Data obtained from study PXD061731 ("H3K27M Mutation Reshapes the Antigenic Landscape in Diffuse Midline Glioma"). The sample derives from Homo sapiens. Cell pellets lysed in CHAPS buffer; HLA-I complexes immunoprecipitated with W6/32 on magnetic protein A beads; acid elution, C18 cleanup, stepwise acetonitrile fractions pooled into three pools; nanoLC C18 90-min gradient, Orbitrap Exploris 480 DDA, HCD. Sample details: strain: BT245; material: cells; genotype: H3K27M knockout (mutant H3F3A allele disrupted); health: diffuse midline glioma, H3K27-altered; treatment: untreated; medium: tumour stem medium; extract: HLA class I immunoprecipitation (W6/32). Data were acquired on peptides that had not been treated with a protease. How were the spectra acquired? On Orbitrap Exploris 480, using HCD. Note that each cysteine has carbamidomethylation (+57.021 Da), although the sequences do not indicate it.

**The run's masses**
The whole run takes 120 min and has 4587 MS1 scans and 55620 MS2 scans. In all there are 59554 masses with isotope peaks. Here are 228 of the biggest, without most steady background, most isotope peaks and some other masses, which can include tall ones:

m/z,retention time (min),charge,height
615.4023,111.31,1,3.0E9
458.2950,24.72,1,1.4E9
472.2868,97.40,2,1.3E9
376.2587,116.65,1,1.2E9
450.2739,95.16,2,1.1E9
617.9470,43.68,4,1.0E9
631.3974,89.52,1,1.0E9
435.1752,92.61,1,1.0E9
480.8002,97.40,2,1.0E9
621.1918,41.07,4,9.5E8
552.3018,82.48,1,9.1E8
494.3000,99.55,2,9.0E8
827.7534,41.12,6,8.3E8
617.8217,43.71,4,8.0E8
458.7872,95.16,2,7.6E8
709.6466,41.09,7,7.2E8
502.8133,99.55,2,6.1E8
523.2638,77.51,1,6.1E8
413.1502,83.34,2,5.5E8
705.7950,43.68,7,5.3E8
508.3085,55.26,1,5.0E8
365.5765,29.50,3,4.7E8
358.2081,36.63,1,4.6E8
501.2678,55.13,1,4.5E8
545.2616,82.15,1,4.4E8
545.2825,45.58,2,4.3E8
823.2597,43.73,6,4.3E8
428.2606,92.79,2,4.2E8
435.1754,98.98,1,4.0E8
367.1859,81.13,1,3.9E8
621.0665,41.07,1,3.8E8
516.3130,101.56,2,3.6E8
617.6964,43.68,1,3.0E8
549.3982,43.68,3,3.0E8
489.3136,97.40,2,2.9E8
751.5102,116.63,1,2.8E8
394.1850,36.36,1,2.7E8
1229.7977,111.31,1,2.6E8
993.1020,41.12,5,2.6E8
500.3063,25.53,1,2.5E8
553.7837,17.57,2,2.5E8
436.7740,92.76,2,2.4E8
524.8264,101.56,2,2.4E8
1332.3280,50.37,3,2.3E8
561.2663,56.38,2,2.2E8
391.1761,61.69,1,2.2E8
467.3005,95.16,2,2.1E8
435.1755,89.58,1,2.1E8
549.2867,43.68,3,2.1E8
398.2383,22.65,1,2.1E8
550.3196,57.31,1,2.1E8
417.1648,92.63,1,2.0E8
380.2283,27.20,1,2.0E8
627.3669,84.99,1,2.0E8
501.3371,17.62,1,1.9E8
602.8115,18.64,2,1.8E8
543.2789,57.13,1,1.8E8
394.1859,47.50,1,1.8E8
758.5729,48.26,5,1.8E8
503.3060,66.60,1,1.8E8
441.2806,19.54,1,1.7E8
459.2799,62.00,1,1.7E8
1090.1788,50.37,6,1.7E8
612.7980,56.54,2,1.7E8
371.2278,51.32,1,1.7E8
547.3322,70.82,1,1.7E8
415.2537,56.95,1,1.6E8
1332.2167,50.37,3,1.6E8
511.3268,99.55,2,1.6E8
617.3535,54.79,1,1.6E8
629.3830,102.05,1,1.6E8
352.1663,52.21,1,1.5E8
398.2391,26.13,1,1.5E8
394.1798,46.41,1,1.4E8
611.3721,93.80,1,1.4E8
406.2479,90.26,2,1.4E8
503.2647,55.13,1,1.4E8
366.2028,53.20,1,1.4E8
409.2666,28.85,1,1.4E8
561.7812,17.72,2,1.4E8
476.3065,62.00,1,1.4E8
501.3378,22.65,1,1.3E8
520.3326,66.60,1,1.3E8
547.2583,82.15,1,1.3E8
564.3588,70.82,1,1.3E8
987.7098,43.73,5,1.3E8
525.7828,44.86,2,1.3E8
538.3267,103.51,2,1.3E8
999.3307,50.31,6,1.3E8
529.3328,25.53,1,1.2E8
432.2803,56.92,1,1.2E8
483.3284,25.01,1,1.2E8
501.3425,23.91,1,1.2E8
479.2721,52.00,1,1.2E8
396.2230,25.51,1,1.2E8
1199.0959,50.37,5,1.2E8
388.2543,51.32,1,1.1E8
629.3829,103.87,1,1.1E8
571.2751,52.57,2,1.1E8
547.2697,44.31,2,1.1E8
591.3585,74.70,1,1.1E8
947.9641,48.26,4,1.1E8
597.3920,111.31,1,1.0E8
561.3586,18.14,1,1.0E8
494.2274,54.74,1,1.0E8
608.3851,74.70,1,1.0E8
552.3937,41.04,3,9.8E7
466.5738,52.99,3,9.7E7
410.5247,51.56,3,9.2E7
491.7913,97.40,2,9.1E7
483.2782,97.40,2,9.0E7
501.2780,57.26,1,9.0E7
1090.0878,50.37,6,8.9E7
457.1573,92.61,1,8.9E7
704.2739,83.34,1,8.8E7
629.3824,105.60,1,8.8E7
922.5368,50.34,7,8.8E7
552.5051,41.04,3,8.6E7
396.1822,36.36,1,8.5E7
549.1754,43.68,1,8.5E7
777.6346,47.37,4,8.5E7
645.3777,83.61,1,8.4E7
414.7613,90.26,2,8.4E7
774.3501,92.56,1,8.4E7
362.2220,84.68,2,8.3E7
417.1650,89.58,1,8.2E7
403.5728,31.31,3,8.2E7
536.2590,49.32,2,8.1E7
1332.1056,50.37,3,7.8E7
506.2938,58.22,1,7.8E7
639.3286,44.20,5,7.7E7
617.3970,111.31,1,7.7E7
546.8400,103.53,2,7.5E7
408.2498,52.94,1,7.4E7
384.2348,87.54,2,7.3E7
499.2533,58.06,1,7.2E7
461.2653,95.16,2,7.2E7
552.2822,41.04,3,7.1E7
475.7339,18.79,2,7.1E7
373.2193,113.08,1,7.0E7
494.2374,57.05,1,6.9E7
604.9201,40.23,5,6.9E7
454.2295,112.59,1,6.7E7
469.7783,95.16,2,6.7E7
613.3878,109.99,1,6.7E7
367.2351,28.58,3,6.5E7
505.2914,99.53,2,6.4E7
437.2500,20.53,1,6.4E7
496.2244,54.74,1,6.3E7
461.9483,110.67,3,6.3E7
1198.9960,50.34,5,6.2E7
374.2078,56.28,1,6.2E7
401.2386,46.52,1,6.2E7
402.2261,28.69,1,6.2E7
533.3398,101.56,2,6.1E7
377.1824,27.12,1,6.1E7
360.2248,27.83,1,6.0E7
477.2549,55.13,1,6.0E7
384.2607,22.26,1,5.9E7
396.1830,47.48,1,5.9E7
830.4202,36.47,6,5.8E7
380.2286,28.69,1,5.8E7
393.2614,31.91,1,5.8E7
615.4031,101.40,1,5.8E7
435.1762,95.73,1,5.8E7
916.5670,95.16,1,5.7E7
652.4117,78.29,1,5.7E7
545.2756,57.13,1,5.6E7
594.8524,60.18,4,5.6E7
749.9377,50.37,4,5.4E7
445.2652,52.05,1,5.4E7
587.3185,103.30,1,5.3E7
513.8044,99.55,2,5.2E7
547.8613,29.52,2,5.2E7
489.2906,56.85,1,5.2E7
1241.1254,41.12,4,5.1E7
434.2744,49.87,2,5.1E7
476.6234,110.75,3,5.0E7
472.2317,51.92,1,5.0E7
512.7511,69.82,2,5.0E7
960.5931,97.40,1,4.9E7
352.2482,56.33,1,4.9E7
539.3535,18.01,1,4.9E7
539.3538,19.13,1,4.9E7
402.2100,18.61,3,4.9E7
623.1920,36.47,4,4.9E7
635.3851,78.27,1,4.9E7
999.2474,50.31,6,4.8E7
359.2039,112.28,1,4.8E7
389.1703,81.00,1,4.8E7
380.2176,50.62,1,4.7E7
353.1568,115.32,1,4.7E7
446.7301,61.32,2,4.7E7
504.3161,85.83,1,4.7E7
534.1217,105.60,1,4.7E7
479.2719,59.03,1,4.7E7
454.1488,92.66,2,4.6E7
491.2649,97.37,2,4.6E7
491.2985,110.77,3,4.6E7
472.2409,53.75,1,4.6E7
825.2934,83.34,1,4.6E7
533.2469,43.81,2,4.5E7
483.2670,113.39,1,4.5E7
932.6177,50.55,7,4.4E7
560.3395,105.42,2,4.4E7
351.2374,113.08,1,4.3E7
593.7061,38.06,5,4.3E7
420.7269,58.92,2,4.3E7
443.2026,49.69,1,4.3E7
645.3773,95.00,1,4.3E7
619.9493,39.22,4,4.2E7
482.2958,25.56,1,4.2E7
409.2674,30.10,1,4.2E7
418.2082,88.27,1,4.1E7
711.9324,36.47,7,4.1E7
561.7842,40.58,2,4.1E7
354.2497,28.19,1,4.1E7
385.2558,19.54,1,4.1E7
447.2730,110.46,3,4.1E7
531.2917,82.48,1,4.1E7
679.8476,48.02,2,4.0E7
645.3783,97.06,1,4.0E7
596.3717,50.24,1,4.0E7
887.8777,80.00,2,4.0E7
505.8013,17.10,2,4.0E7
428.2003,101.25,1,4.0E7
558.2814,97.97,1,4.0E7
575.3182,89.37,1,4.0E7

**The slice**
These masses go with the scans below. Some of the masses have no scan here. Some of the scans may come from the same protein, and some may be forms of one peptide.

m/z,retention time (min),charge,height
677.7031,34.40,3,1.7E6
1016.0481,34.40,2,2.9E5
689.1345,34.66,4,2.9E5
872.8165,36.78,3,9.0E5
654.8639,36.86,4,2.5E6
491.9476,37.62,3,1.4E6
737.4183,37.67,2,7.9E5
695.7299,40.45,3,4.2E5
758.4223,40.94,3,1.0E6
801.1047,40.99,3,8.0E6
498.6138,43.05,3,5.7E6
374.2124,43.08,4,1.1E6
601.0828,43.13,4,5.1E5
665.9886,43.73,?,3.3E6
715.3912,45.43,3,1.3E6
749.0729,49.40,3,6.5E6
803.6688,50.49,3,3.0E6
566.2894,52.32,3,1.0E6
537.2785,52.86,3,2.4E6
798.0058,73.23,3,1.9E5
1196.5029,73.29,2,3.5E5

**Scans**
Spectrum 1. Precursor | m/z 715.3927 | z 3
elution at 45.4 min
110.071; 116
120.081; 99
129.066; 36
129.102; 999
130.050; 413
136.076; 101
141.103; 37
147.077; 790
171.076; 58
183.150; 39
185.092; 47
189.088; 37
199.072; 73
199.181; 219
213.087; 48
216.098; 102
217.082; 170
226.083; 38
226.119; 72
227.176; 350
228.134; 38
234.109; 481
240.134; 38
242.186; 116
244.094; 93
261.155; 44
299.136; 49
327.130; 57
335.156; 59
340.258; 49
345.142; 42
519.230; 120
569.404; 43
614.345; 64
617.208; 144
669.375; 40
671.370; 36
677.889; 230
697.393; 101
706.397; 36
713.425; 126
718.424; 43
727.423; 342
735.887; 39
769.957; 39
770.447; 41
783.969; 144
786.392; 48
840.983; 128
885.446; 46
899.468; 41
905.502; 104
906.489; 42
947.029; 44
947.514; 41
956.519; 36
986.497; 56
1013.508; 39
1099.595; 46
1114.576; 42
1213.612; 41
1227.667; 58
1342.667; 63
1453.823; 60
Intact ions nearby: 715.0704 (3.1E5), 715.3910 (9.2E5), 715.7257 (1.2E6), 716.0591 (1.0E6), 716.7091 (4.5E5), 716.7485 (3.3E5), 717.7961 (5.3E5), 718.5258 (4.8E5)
Peptide: LLIKTVETRDGQVINETSQ (0.99)
Source protein: Vimentin (VIM, P08670)
Marked peaks: 129.066 (y1-H2O), 130.050 (y1-NH3), 147.077 (y1), 171.076 (int. TS-H2O), 189.088 (int. TS), 199.181 (a2), 216.098 (y2-H2O), 217.082 (y2-NH3), 226.083 (int. NE-H2O), 227.176 (b2), 228.134 (int. QV), 234.109 (y2), 242.186 (int. IK), 244.094 (int. NE), 327.130 (int. NET-H2O), 335.156 (y3), 340.258 (b3), 345.142 (int. NET), 569.404 (b5), 669.375 (b12-NH3 2+), 677.889 (b12 2+), 718.424 (b13-H2O 2+), 727.423 (b13 2+), 783.969 (b14 2+), 840.983 (b15 2+), 905.502 (b16 2+), 947.029 (b17-H2O 2+), 947.514 (b17-NH3 2+), 1453.823 (b13)

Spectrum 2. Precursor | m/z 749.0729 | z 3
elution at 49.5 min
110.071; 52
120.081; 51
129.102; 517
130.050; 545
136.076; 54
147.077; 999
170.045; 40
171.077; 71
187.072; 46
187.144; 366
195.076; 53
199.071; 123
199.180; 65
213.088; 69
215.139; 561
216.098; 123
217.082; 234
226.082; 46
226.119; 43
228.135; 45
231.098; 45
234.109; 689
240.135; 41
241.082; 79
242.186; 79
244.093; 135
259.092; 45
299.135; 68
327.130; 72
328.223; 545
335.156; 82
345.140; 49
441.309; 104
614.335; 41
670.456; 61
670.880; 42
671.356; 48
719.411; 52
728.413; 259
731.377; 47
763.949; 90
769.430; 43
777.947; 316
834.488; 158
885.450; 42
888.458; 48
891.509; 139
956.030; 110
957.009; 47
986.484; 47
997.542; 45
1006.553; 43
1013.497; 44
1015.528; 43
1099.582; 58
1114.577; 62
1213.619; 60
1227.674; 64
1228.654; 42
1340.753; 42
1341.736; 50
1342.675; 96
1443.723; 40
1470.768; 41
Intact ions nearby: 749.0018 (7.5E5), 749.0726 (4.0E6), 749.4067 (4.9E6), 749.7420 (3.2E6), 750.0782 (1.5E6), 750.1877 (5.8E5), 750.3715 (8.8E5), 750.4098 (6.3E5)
Relative to scan 1, the neutral mass is about 101.04 Da heavier. Recurring here: that scan's y1, y2 and y3. Moved by the same mass, divided by the ion's charge: scan 1's b2 to 328.223 (b3 here), b3 to 441.309 (b4 here), b5 to 670.456 (b6 here), b12 2+ to 728.413 (b13 2+ here), b13 2+ to 777.947 (b14 2+ here).
Peptide: TLLIKTVETRDGQVINETSQ (0.99)
Source protein: Vimentin (VIM, P08670)
Marked peaks: 130.050 (y1-NH3), 147.077 (y1), 187.144 (a2), 213.088 (int. ET-H2O), 215.139 (b2), 216.098 (y2-H2O), 217.082 (y2-NH3), 226.082 (int. NE-H2O), 228.135 (int. QV), 231.098 (int. ET), 234.109 (y2), 242.186 (int. IK), 244.093 (int. NE), 327.130 (int. NET-H2O), 328.223 (b3), 335.156 (y3), 345.140 (int. NET), 441.309 (b4), 670.456 (b6), 719.411 (b13-H2O 2+), 728.413 (b13 2+), 769.430 (b14-NH3 2+), 777.947 (b14 2+), 834.488 (b15 2+), 891.509 (b16 2+), 956.030 (b17 2+), 997.542 (b18-H2O 2+), 1006.553 (b18 2+)

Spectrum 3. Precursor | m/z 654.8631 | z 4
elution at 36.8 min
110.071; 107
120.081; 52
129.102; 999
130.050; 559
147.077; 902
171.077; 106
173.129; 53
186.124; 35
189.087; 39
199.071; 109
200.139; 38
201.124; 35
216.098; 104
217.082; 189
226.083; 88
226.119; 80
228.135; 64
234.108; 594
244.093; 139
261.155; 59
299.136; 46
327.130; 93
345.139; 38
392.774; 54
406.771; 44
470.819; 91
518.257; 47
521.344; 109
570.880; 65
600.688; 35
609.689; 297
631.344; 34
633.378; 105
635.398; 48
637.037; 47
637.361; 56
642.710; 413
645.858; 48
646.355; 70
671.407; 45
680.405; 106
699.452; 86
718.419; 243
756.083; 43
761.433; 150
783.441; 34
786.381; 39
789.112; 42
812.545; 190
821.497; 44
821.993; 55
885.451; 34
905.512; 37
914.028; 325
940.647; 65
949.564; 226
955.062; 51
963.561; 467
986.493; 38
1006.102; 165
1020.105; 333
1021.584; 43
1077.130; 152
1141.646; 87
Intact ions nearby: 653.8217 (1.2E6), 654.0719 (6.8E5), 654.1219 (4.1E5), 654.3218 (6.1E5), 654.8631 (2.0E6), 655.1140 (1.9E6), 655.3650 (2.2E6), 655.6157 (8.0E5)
Against scan 2, the neutral mass is about 371.23 Da heavier. Recurring here: that scan's y1 and y2. Shifted by that mass, divided by the ion's charge: that scan's b3 to 699.452 (b6 here), b4 to 812.545 (b7 here), b13 2+ to 914.028 (b16 2+ here), b14 2+ to 963.561 (b17 2+ here), b15 2+ to 1020.105 (b18 2+ here).
Peptide: SKRTLLIKTVETRDGQVINETSQ (0.98)
Source protein: Vimentin (VIM, P08670)
Marked peaks: 130.050 (y1-NH3), 147.077 (y1), 171.077 (int. TS-H2O), 173.129 (int. TV-CO), 189.087 (int. TS), 200.139 (int. QV-CO), 201.124 (int. TV), 216.098 (y2-H2O), 217.082 (y2-NH3), 226.083 (int. NE-H2O), 228.135 (int. QV), 234.108 (y2), 244.093 (int. NE), 327.130 (int. NET-H2O), 345.139 (int. NET), 406.771 (b7 2+), 470.819 (b8 2+), 521.344 (b9 2+), 570.880 (b10 2+), 609.689 (b16 3+), 635.398 (b11 2+), 642.710 (b17 3+), 680.405 (b18 3+), 699.452 (b6), 718.419 (b19 3+), 761.433 (b20 3+), 812.545 (b7), 905.512 (b16-NH3 2+), 914.028 (b16 2+), 963.561 (b17 2+), 1020.105 (b18 2+), 1077.130 (b19 2+), 1141.646 (b20 2+)

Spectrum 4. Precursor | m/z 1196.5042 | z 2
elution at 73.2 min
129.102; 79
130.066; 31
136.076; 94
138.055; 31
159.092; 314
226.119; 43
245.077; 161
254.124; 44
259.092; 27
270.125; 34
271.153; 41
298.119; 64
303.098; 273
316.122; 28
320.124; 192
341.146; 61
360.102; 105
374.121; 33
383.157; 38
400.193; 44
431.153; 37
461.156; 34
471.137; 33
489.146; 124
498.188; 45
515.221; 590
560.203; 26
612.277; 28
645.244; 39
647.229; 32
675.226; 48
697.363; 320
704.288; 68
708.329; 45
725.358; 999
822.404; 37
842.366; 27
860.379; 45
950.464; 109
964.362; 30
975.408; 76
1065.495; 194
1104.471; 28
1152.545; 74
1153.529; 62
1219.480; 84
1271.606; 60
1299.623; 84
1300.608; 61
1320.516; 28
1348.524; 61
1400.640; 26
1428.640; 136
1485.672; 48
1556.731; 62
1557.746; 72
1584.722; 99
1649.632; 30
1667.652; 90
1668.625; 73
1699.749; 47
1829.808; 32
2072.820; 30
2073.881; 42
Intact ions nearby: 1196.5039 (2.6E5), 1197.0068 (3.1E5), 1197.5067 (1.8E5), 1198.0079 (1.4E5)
Peptide: NREDPLPQDSFEGVDEDEWD (0.99)
Source protein: Coronin-7 (CORO7, P57737)
Marked peaks: 159.092 (W immonium), 226.119 (int. PQ), 245.077 (int. ED), 254.124 (b2-NH3), 271.153 (b2), 320.124 (y2), 341.146 (int. PQD), 360.102 (int. DED), 374.121 (int. EDE), 400.193 (b3), 431.153 (y3-H2O), 489.146 (int. DEDE), 498.188 (b4-NH3), 515.221 (b4), 612.277 (b5), 675.226 (y5-H2O), 697.363 (a6), 704.288 (int. PQDSFE), 708.329 (b6-NH3), 725.358 (b6), 822.404 (b7), 950.464 (b8), 964.362 (y8), 1065.495 (b9), 1152.545 (b10), 1400.640 (a12), 1428.640 (b12), 1485.672 (b13), 1556.731 (a14), 1557.746 (a14 isotope), 1584.722 (b14), 1649.632 (y14-H2O), 1667.652 (y14), 1699.749 (b15)

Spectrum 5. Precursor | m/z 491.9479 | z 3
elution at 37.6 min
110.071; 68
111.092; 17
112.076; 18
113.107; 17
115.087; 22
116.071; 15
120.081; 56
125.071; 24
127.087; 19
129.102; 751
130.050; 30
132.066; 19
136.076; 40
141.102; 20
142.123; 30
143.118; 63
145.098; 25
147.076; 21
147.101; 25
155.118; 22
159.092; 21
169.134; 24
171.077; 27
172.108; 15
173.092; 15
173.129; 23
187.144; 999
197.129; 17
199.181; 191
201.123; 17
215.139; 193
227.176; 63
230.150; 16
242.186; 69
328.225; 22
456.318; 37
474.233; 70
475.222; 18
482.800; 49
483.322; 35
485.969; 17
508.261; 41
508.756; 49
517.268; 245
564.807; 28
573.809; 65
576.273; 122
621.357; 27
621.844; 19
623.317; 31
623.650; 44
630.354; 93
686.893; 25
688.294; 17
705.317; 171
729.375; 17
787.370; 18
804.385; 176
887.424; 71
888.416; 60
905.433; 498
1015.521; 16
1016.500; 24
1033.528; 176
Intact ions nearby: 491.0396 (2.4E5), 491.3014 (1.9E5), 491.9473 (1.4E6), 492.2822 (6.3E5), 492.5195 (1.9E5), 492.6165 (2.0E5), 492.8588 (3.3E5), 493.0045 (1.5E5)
Against scan 2, the neutral mass is about 771.38 Da lighter. The peaks in common include that scan's b2, b3 and y1.
Peptide: TLLIKTVETRDGQ (0.99)
Source protein: Vimentin (VIM, P08670)
Marked peaks: 130.050 (y1-NH3), 147.076 (y1), 173.129 (int. TV-CO), 187.144 (a2), 197.129 (b2-H2O), 199.181 (int. LL-CO), 201.123 (int. TV), 215.139 (b2), 227.176 (int. LL), 230.150 (int. KT), 242.186 (int. IK), 328.225 (b3), 456.318 (int. LIKT), 475.222 (y4), 508.261 (y9-H2O 2+), 508.756 (y9-NH3 2+), 517.268 (y9 2+), 564.807 (y10-H2O 2+), 573.809 (y10 2+), 576.273 (y5), 621.844 (y11-NH3 2+), 630.354 (y11 2+), 686.893 (y12 2+), 688.294 (y6-NH3), 705.317 (y6), 804.385 (y7), 887.424 (y8-H2O), 905.433 (y8), 1015.521 (y9-H2O), 1016.500 (y9-NH3), 1033.528 (y9)

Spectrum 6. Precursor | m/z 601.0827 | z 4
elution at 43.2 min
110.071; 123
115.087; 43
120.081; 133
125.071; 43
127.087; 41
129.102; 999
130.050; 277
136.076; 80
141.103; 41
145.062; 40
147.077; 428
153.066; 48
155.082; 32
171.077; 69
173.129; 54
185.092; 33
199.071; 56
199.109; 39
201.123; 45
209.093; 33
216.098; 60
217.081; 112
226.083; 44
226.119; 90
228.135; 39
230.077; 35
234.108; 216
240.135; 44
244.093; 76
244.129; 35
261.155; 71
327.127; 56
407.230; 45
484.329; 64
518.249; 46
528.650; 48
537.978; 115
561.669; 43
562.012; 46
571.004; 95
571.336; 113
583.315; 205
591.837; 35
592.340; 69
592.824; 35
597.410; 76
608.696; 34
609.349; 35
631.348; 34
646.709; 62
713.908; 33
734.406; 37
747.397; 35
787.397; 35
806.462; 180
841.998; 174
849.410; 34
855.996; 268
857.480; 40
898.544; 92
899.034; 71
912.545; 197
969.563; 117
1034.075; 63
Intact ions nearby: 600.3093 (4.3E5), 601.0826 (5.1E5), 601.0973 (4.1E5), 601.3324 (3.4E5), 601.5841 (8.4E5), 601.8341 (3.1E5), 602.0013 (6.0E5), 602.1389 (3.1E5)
Against scan 2, this peptide measures about 156.10 Da heavier. Shared peaks include that scan's y1 and y2. Moved by the same mass, divided by the ion's charge: that scan's b3 to 484.329 (b4 here), b4 to 597.410 (b5 here), b13 2+ to 806.462 (b14 2+ here), b14 2+ to 855.996 (b15 2+ here), b15 2+ to 912.545 (b16 2+ here).
Peptide: RTLLIKTVETRDGQVINETSQ (0.90)
Source protein: Vimentin (VIM, P08670)
Marked peaks: 130.050 (y1-NH3), 147.077 (y1), 216.098 (y2-H2O), 217.081 (y2-NH3), 234.108 (y2), 484.329 (b4), 537.978 (b14 3+), 571.004 (b15 3+), 571.336 (b15 3+ isotope), 597.410 (b5), 608.696 (b16 3+), 646.709 (b17 3+), 806.462 (b14 2+), 855.996 (b15 2+), 912.545 (b16 2+), 969.563 (b17 2+), 1034.075 (b18 2+)

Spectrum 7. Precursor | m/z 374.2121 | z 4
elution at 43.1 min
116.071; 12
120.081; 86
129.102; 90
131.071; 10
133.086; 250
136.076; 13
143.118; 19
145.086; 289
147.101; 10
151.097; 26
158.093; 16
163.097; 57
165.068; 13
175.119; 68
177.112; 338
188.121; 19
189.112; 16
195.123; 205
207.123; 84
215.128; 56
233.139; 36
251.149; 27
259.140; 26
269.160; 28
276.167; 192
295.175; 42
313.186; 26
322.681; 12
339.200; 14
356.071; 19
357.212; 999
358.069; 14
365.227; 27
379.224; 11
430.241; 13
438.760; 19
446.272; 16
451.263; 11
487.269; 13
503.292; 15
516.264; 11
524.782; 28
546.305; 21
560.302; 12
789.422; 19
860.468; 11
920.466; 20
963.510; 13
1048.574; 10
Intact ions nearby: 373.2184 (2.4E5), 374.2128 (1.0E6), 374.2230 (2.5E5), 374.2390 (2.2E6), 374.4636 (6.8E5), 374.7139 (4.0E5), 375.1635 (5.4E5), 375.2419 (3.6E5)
Peptide: KMIDRIFSGAVTR (0.99)
Source protein: Serine/threonine-protein phosphatase 2A regulatory subunit B'' subunit beta (PPP2R3B, Q9Y5P8)
Marked peaks: 120.081 (F immonium), 158.093 (y1-NH3), 175.119 (y1), 188.121 (y3 2+), 215.128 (y4-NH3 2+), 259.140 (y2-NH3), 276.167 (y2), 322.681 (b5 2+), 379.224 (b6 2+), 446.272 (y4), 487.269 (b8-H2O 2+), 503.292 (y5), 524.782 (b9 2+), 560.302 (b10 2+)

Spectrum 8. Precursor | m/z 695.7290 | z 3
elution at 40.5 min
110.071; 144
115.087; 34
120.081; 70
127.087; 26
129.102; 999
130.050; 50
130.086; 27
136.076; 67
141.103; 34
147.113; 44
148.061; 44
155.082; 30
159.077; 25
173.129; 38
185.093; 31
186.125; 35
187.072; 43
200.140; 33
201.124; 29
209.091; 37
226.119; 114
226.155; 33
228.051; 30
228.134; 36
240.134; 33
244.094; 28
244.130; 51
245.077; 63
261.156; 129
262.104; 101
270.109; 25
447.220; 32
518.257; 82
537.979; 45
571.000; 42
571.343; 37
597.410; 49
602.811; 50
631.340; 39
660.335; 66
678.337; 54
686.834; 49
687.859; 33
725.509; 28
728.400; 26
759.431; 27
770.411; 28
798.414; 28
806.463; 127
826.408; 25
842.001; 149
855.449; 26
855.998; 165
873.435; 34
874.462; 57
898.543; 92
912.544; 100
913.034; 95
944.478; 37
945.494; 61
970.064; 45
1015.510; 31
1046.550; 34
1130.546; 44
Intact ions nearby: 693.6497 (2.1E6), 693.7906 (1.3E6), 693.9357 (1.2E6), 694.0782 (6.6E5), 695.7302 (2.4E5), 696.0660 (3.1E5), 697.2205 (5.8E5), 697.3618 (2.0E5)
Relative to scan 6, this peptide measures about 316.14 Da lighter. Recurring here: scan 6's b5, b14 2+, b15 2+ and b16 2+.
Peptide: RTLLIKTVETRDGQVINE (0.90)
Source protein: Vimentin (VIM, P08670)
Marked peaks: 130.050 (y1-H2O), 148.061 (y1), 186.125 (b3 2+), 244.094 (y2-H2O), 245.077 (y2-NH3), 262.104 (y2), 597.410 (b5), 725.509 (b6), 806.463 (b14 2+), 855.998 (b15 2+), 912.544 (b16 2+)

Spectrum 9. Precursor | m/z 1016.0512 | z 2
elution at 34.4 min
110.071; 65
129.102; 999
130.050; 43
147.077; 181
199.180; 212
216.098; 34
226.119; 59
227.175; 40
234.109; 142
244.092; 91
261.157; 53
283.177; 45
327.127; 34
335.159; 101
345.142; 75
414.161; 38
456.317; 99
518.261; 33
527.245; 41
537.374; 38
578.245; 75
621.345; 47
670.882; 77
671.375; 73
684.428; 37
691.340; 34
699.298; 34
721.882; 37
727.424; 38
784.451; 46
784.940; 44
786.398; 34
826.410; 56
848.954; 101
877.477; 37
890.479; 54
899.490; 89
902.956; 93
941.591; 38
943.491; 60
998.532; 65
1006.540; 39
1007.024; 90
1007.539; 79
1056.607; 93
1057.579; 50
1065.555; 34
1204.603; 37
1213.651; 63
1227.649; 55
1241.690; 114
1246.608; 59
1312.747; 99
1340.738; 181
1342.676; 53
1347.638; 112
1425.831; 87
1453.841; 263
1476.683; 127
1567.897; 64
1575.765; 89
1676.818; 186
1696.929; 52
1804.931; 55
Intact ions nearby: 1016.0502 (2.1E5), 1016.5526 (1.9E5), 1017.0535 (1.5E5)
Against scan 1, the neutral mass is about 113.07 Da lighter. Shared peaks include scan 1's b2, y1, y2 and y3. Moved by the same mass, divided by the ion's charge: that scan's b12 2+ to 621.345 (b11 2+ here), b13 to 1340.738 (b12 here), b13 2+ to 670.882 (b12 2+ here), b14 2+ to 727.424 (b13 2+ here), b15 2+ to 784.451 (b14 2+ here).
Peptide: LIKTVETRDGQVINETSQ (0.90)
Source protein: Vimentin (VIM, P08670)
Marked peaks: 130.050 (y1-NH3), 147.077 (y1), 199.180 (a2), 216.098 (y2-H2O), 227.175 (b2), 234.109 (y2), 244.092 (int. NE), 335.159 (y3), 345.142 (int. NET), 456.317 (b4), 537.374 (b5-H2O), 578.245 (y5), 621.345 (b11 2+), 670.882 (b12 2+), 684.428 (b6), 727.424 (b13 2+), 784.451 (b14 2+), 848.954 (b15 2+), 890.479 (b16-H2O 2+), 899.490 (b16 2+), 902.956 (y16 2+), 941.591 (b8), 1007.024 (prec-H2O 2+), 1007.539 (prec-NH3 2+), 1056.607 (b9), 1241.690 (b11), 1246.608 (y11), 1340.738 (b12), 1347.638 (y12), 1453.841 (b13), 1476.683 (y13), 1567.897 (b14), 1575.765 (y14), 1676.818 (y15), 1696.929 (b15), 1804.931 (y16)

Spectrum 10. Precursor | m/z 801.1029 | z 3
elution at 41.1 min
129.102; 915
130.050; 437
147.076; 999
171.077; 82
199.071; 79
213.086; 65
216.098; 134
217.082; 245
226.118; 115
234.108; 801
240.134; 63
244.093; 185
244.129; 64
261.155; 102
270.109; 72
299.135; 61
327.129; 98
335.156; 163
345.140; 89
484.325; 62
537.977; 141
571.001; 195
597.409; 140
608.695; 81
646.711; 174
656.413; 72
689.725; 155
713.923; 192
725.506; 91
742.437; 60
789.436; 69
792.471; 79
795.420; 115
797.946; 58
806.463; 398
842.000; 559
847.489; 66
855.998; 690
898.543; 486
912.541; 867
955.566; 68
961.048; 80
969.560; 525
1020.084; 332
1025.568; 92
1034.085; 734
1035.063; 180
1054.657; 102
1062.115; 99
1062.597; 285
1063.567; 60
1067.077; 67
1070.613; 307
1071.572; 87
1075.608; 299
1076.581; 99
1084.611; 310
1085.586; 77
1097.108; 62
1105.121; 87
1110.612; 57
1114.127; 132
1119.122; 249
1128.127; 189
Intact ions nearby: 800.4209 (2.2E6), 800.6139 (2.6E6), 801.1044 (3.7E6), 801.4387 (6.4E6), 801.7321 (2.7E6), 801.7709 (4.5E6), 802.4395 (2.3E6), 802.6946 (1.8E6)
The same neutral mass as scan 6, at another charge, but 2 min earlier. Shared peaks include that scan's b5, b14 2+, b15 2+, b16 2+, b17 2+, b18 2+, y1 and y2.
Peptide: RTLLIKTVETRDGQVINETSQ (0.99)
Source protein: Vimentin (VIM, P08670)
Marked peaks: 130.050 (y1-NH3), 147.076 (y1), 216.098 (y2-H2O), 217.082 (y2-NH3), 234.108 (y2), 244.093 (int. NE), 327.129 (int. NET-H2O), 335.156 (y3), 345.140 (int. NET), 484.325 (b4), 597.409 (b5), 656.413 (b11 2+), 713.923 (b12 2+), 725.506 (b6), 742.437 (b13 2+), 797.946 (b14-NH3 2+), 806.463 (b14 2+), 847.489 (b15-NH3 2+), 855.998 (b15 2+), 912.541 (b16 2+), 961.048 (b17-NH3 2+), 969.560 (b17 2+), 1025.568 (b18-NH3 2+), 1034.085 (b18 2+), 1054.657 (b9), 1063.567 (y19-H2O 2+), 1075.608 (b19-H2O 2+), 1084.611 (b19 2+), 1119.122 (b20-H2O 2+), 1128.127 (b20 2+)

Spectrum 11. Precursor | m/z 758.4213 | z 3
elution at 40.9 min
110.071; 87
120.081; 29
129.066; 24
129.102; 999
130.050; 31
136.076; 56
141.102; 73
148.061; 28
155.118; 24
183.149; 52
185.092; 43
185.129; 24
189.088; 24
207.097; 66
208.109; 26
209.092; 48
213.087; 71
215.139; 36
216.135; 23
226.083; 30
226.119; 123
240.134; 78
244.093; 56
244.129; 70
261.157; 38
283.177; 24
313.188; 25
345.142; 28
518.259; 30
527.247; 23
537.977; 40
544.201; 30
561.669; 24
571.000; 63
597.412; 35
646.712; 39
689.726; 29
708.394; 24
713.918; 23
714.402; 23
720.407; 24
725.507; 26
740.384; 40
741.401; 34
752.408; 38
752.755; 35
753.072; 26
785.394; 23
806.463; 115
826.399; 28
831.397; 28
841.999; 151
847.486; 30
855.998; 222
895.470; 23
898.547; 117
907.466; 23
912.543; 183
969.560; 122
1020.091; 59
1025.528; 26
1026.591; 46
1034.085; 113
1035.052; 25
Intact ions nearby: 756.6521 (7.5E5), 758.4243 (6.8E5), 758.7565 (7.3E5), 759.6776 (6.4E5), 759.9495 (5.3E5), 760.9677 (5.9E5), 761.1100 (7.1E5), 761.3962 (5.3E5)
Compared with scan 10, the neutral mass is about 128.04 Da lighter. The peaks in common include scan 10's b5, b6, b12 2+, b14 2+, b15 2+, b16 2+, b17 2+ and b18 2+.
Peptide: RTLLIKTVETRDGQVINETS (0.90)
Source protein: Vimentin (VIM, P08670)
Marked peaks: 189.088 (y2-H2O), 207.097 (y2), 345.142 (int. NET), 597.412 (b5), 713.918 (b12 2+), 725.507 (b6), 752.408 (prec-H2O 3+), 752.755 (prec-NH3 3+), 806.463 (b14 2+), 847.486 (b15-NH3 2+), 855.998 (b15 2+), 895.470 (y16 2+), 912.543 (b16 2+), 969.560 (b17 2+), 1034.085 (b18 2+)

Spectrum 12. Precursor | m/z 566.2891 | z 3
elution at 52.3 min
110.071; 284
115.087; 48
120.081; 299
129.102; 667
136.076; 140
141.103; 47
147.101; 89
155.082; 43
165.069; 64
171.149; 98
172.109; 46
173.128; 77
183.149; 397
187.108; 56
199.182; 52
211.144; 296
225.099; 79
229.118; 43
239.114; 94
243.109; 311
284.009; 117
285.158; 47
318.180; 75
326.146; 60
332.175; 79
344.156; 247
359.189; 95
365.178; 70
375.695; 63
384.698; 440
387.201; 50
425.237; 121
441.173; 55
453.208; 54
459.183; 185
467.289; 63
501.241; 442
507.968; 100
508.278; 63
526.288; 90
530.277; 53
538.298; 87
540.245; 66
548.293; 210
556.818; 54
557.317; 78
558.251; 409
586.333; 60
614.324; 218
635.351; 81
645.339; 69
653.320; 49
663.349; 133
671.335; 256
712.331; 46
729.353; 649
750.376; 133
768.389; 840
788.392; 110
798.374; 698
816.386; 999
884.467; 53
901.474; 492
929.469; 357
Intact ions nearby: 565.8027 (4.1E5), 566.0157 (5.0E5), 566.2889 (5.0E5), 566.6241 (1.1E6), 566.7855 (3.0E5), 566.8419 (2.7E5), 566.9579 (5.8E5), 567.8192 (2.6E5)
Peptide: RETNLDSLPLVDTHS (0.99)
Source protein: Vimentin (VIM, P08670)
Marked peaks: 110.071 (H immonium), 183.149 (int. LP-CO), 211.144 (int. LP), 225.099 (y2-H2O), 229.118 (int. LD), 239.114 (int. TH), 243.109 (y2), 326.146 (y3-H2O), 344.156 (y3), 365.178 (b6 2+), 375.695 (y7-H2O 2+), 384.698 (y7 2+), 387.201 (b3), 425.237 (int. PLVD), 441.173 (y4-H2O), 453.208 (int. VDTH), 459.183 (y4), 501.241 (b4), 526.288 (int. PLVDT), 540.245 (y5-H2O), 558.251 (y5), 586.333 (a5), 614.324 (b5), 653.320 (y6-H2O), 663.349 (int. PLVDTH), 671.335 (y6), 712.331 (b6-NH3), 729.353 (b6), 750.376 (y7-H2O), 768.389 (y7), 788.392 (a7), 798.374 (b7-H2O), 816.386 (b7), 901.474 (a8), 929.469 (b8)

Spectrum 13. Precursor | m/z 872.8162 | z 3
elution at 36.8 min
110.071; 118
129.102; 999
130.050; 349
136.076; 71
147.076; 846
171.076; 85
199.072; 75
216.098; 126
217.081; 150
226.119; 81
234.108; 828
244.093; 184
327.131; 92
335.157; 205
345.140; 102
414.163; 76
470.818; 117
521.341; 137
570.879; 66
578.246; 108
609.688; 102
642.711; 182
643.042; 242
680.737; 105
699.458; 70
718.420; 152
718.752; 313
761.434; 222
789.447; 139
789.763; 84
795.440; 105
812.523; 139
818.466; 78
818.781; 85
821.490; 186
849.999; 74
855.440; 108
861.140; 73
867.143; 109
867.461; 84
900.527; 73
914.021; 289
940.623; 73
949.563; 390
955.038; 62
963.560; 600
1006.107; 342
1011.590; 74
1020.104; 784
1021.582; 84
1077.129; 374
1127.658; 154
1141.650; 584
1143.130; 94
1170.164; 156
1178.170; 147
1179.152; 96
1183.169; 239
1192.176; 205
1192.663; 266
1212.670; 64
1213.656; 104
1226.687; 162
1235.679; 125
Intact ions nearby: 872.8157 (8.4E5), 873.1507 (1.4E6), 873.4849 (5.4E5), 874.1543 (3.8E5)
The same neutral mass as scan 3, at another charge and at about the same time. The peaks in common include scan 3's b10 2+, b16 2+, b17 2+, b18 2+, b19 2+, b20 2+, y1 and y2.
Peptide: SKRTLLIKTVETRDGQVINETSQ (0.98)
Source protein: Vimentin (VIM, P08670)
Marked peaks: 130.050 (y1-NH3), 147.076 (y1), 216.098 (y2-H2O), 217.081 (y2-NH3), 234.108 (y2), 244.093 (int. NE), 327.131 (int. NET-H2O), 335.157 (y3), 345.140 (int. NET), 470.818 (b8 2+), 521.341 (b9 2+), 570.879 (b10 2+), 578.246 (y5), 699.458 (b6), 812.523 (b7), 821.490 (b14 2+), 849.999 (b15 2+), 867.143 (prec-NH3 3+), 914.021 (b16 2+), 940.623 (b8), 955.038 (b17-NH3 2+), 963.560 (b17 2+), 1011.590 (b18-NH3 2+), 1020.104 (b18 2+), 1077.129 (b19 2+), 1141.650 (b20 2+), 1183.169 (b21-H2O 2+), 1192.176 (b21 2+), 1192.663 (y21-NH3 2+), 1226.687 (b22-H2O 2+), 1235.679 (b22 2+)

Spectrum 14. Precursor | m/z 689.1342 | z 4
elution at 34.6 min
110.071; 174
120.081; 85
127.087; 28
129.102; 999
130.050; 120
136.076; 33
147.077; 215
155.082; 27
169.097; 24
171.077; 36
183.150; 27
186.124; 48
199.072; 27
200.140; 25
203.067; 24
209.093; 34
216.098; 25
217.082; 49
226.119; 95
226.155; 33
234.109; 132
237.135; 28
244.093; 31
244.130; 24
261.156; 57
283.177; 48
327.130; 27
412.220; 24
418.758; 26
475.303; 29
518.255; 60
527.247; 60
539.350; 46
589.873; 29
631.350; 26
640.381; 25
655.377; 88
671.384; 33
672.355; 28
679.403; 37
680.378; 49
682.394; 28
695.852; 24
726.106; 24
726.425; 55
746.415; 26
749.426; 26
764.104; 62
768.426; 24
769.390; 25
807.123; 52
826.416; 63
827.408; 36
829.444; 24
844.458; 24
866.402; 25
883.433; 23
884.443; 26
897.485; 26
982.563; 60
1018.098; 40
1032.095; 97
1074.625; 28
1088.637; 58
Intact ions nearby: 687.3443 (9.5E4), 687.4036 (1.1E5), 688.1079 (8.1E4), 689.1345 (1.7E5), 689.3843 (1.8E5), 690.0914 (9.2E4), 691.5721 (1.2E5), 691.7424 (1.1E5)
Against scan 13, the neutral mass is about 137.08 Da heavier. The peaks in common include scan 13's y1 and y2. Shifted by that mass, divided by the ion's charge: that scan's b8 2+ to 539.350 (b9 2+ here), b9 2+ to 589.873 (b10 2+ here), b16 2+ to 982.563 (b17 2+ here), b17 2+ to 1032.095 (b18 2+ here), b18 2+ to 1088.637 (b19 2+ here).
Peptide: HSKRTLLIKTVETRDGQVINETSQ (0.90)
Source protein: Vimentin (VIM, P08670)
Marked peaks: 110.071 (H immonium), 130.050 (y1-NH3), 147.077 (y1), 216.098 (y2-H2O), 217.082 (y2-NH3), 234.109 (y2), 418.758 (b7 2+), 475.303 (b8 2+), 539.350 (b9 2+), 589.873 (b10 2+), 655.377 (b17 3+), 764.104 (b20 3+), 807.123 (b21 3+), 982.563 (b17 2+), 1032.095 (b18 2+), 1088.637 (b19 2+)

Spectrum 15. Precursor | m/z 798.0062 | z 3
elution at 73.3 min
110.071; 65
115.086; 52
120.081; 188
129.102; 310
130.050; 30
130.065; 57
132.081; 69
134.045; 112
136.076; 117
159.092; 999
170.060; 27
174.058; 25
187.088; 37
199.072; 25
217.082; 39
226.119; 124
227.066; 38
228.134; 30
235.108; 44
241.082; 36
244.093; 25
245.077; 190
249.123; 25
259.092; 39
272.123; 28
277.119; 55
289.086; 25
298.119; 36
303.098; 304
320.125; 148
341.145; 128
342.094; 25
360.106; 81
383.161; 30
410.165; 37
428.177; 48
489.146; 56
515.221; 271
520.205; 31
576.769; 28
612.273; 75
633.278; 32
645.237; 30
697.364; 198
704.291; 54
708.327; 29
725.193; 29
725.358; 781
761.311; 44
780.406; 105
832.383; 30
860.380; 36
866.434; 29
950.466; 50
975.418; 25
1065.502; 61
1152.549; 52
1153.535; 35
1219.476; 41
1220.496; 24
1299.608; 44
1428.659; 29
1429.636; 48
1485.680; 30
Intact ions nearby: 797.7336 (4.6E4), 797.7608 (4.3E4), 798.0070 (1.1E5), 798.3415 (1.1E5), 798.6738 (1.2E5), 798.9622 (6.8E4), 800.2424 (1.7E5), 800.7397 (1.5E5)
The same neutral mass as scan 4, in a different charge state and at about the same time. Shared peaks include that scan's b5, b6, b8, b9, b10, b12, b13 and y2.
Peptide: NREDPLPQDSFEGVDEDEWD (0.99)
Source protein: Coronin-7 (CORO7, P57737)
Marked peaks: 120.081 (F immonium), 134.045 (y1), 159.092 (W immonium), 217.082 (int. ED-CO), 226.119 (int. PQ), 227.066 (int. ED-H2O), 235.108 (int. SF), 244.093 (int. QD), 245.077 (int. ED), 249.123 (int. FE-CO), 272.123 (int. GVD), 277.119 (int. FE), 320.125 (y2), 341.145 (int. PQD), 342.094 (int. DED-H2O), 360.106 (int. DED), 383.161 (b3-NH3), 428.177 (int. PQDS), 489.146 (int. DEDE), 515.221 (b4), 576.769 (b10 2+), 612.273 (b5), 697.364 (a6), 704.291 (int. PQDSFE), 708.327 (b6-NH3), 725.358 (b6), 950.466 (b8), 1065.502 (b9), 1152.549 (b10), 1299.608 (b11), 1428.659 (b12), 1485.680 (b13)

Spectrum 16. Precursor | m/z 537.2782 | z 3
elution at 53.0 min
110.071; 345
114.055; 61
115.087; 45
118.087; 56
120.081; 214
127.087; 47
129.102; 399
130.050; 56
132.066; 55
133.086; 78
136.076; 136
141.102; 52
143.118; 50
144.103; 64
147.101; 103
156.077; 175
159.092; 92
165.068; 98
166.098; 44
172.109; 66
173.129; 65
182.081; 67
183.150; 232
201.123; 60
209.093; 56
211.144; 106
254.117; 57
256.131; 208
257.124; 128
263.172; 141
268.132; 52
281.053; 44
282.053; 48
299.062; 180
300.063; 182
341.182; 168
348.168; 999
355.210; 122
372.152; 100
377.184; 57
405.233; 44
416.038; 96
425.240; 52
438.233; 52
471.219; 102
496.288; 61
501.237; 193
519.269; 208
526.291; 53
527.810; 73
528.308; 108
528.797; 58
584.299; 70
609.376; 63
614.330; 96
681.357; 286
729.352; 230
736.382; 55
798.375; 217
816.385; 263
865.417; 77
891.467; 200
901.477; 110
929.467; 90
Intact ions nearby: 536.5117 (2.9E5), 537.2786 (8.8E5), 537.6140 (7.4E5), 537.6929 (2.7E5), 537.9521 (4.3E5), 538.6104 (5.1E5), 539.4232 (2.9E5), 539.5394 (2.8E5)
Against scan 12, the neutral mass is about 87.03 Da lighter. The peaks in common include scan 12's b4, b5, b6, b7 and b8. Shifted by that mass: that scan's y2 to 156.077 (y1 here), y3 to 257.124 (y2 here), y4 to 372.152 (y3 here), y5 to 471.219 (y4 here), y6 to 584.299 (y5 here).
Peptide: RETNLDSLPLVDTH (0.99)
Source protein: Vimentin (VIM, P08670)
Marked peaks: 110.071 (H immonium), 156.077 (y1), 257.124 (y2), 341.182 (y6 2+), 372.152 (y3), 425.240 (int. PLVD), 471.219 (y4), 501.237 (b4), 526.291 (int. PLVDT), 584.299 (y5), 614.330 (b5), 681.357 (y6), 729.352 (b6), 798.375 (b7-H2O), 816.385 (b7), 901.477 (a8), 929.467 (b8)

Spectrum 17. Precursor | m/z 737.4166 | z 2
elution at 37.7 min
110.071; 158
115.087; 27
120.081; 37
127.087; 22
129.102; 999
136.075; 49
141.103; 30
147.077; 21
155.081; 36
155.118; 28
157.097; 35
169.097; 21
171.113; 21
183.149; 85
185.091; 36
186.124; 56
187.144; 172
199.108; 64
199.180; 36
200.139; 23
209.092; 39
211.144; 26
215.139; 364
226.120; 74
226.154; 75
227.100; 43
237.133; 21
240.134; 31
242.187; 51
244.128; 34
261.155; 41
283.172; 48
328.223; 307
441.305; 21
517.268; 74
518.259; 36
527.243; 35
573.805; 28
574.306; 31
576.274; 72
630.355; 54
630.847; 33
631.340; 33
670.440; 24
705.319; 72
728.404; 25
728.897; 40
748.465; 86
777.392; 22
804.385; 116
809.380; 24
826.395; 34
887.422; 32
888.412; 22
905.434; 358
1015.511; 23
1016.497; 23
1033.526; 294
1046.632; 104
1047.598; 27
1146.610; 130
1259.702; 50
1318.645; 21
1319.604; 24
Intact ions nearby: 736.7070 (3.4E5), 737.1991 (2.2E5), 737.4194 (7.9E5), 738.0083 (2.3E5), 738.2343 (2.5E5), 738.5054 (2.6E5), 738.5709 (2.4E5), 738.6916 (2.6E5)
The same neutral mass as scan 5, in a different charge state and at about the same time. The peaks in common include that scan's y5, y6, y7, y8, y9, y9 2+, y10 2+ and y11 2+.
Peptide: TLLIKTVETRDGQ (0.99)
Source protein: Vimentin (VIM, P08670)
Marked peaks: 147.077 (y1), 187.144 (a2), 215.139 (b2), 242.187 (int. IK), 328.223 (b3), 441.305 (b4), 517.268 (y9 2+), 573.805 (y10 2+), 574.306 (y10 2+ isotope), 576.274 (y5), 630.355 (y11 2+), 705.319 (y6), 728.897 (prec-NH3 2+), 804.385 (y7), 887.422 (y8-H2O), 888.412 (y8-NH3), 905.434 (y8), 1015.511 (y9-H2O), 1016.497 (y9-NH3), 1033.526 (y9), 1146.610 (y10), 1259.702 (y11)

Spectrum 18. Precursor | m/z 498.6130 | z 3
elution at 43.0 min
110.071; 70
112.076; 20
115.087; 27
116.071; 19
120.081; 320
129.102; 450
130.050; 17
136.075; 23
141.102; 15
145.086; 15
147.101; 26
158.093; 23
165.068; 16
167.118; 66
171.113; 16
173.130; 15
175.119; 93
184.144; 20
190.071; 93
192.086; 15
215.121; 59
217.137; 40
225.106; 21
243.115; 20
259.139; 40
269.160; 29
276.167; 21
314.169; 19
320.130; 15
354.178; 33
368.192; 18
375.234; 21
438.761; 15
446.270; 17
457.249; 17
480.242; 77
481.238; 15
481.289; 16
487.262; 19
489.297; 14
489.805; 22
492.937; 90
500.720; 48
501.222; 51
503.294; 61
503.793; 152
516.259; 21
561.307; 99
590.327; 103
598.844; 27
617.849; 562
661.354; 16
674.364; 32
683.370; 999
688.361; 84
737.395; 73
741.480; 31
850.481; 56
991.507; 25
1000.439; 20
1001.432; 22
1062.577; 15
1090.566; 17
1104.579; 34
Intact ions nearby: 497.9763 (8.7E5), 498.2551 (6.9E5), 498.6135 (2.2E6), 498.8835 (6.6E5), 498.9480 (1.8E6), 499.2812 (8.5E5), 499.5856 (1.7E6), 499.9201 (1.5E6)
The same neutral mass as scan 7, in a different charge state and at about the same time. Shared peaks include scan 7's y1, y2, y4 and y5.
Peptide: KMIDRIFSGAVTR (0.99)
Source protein: Serine/threonine-protein phosphatase 2A regulatory subunit B'' subunit beta (PPP2R3B, Q9Y5P8)
Marked peaks: 120.081 (F immonium), 158.093 (y1-NH3), 171.113 (int. AV), 175.119 (y1), 243.115 (b2-NH3), 259.139 (y2-NH3), 276.167 (y2), 314.169 (b5-NH3 2+), 375.234 (y3), 446.270 (y4), 492.937 (prec-NH3 3+), 503.294 (y5), 503.793 (y9 2+), 516.259 (int. MIDR), 561.307 (y10 2+), 590.327 (y6), 617.849 (y11 2+), 674.364 (y12-H2O 2+), 683.370 (y12 2+), 737.395 (y7), 850.481 (y8), 1104.579 (y10-NH3)

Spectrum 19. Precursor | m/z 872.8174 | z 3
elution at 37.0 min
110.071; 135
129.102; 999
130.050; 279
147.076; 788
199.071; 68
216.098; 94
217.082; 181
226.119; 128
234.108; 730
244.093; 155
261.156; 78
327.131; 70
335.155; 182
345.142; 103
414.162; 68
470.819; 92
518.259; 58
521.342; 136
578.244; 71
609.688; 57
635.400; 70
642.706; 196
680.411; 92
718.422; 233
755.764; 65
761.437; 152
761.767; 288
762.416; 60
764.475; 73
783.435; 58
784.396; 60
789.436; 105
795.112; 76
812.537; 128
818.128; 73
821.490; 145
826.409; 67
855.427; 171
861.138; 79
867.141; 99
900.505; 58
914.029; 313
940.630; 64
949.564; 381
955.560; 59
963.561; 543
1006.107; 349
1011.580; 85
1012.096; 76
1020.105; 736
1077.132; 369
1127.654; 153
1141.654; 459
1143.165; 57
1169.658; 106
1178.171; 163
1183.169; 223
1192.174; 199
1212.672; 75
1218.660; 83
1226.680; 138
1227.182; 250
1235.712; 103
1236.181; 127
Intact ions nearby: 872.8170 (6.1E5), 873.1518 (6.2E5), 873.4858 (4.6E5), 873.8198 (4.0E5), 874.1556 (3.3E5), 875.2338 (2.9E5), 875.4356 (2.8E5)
The same precursor as scan 13 and at about the same time. Recurring here: scan 13's b18 2+, b19 2+, b20 2+, b21 2+, y1, y2, y3 and y5.
Peptide: SKRTLLIKTVETRDGQVINETSQ (0.98)
Source protein: Vimentin (VIM, P08670)
Marked peaks: 130.050 (y1-NH3), 147.076 (y1), 216.098 (y2-H2O), 217.082 (y2-NH3), 234.108 (y2), 244.093 (int. NE), 327.131 (int. NET-H2O), 335.155 (y3), 345.142 (int. NET), 470.819 (b8 2+), 521.342 (b9 2+), 578.244 (y5), 635.400 (b11 2+), 812.537 (b7), 821.490 (b14 2+), 867.141 (prec-NH3 3+), 914.029 (b16 2+), 940.630 (b8), 963.561 (b17 2+), 1011.580 (b18-NH3 2+), 1020.105 (b18 2+), 1077.132 (b19 2+), 1141.654 (b20 2+), 1183.169 (b21-H2O 2+), 1192.174 (b21 2+), 1226.680 (b22-H2O 2+), 1227.182 (b22-NH3 2+)

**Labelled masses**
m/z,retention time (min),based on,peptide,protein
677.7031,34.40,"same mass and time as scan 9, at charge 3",LIKTVETRDGQVINETSQ,VIM
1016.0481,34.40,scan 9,LIKTVETRDGQVINETSQ,VIM
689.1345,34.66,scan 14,HSKRTLLIKTVETRDGQVINETSQ,VIM
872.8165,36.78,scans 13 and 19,SKRTLLIKTVETRDGQVINETSQ,VIM
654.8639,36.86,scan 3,SKRTLLIKTVETRDGQVINETSQ,VIM
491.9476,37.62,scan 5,TLLIKTVETRDGQ,VIM
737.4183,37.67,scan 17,TLLIKTVETRDGQ,VIM
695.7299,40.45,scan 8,RTLLIKTVETRDGQVINE,VIM
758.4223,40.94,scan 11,RTLLIKTVETRDGQVINETS,VIM
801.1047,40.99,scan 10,RTLLIKTVETRDGQVINETSQ,VIM
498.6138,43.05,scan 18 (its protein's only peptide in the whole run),KMIDRIFSGAVTR,PPP2R3B (rests on one peptide)
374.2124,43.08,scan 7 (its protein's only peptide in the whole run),KMIDRIFSGAVTR,PPP2R3B (rests on one peptide)
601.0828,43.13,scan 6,RTLLIKTVETRDGQVINETSQ,VIM
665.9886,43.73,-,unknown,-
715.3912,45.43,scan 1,LLIKTVETRDGQVINETSQ,VIM
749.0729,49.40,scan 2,TLLIKTVETRDGQVINETSQ,VIM
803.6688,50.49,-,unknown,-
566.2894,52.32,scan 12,RETNLDSLPLVDTHS,VIM
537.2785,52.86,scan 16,RETNLDSLPLVDTH,VIM
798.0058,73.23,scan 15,NREDPLPQDSFEGVDEDEWD,CORO7
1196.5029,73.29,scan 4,NREDPLPQDSFEGVDEDEWD,CORO7

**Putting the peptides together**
- Scans 1, 2, 3, 5, 6, 8, 9, 10, 11, 12, 13, 14, 16, 17 and 19: 11 peptides of Vimentin (VIM, P08670). These scans cover residues 424-460 of its 466 residues.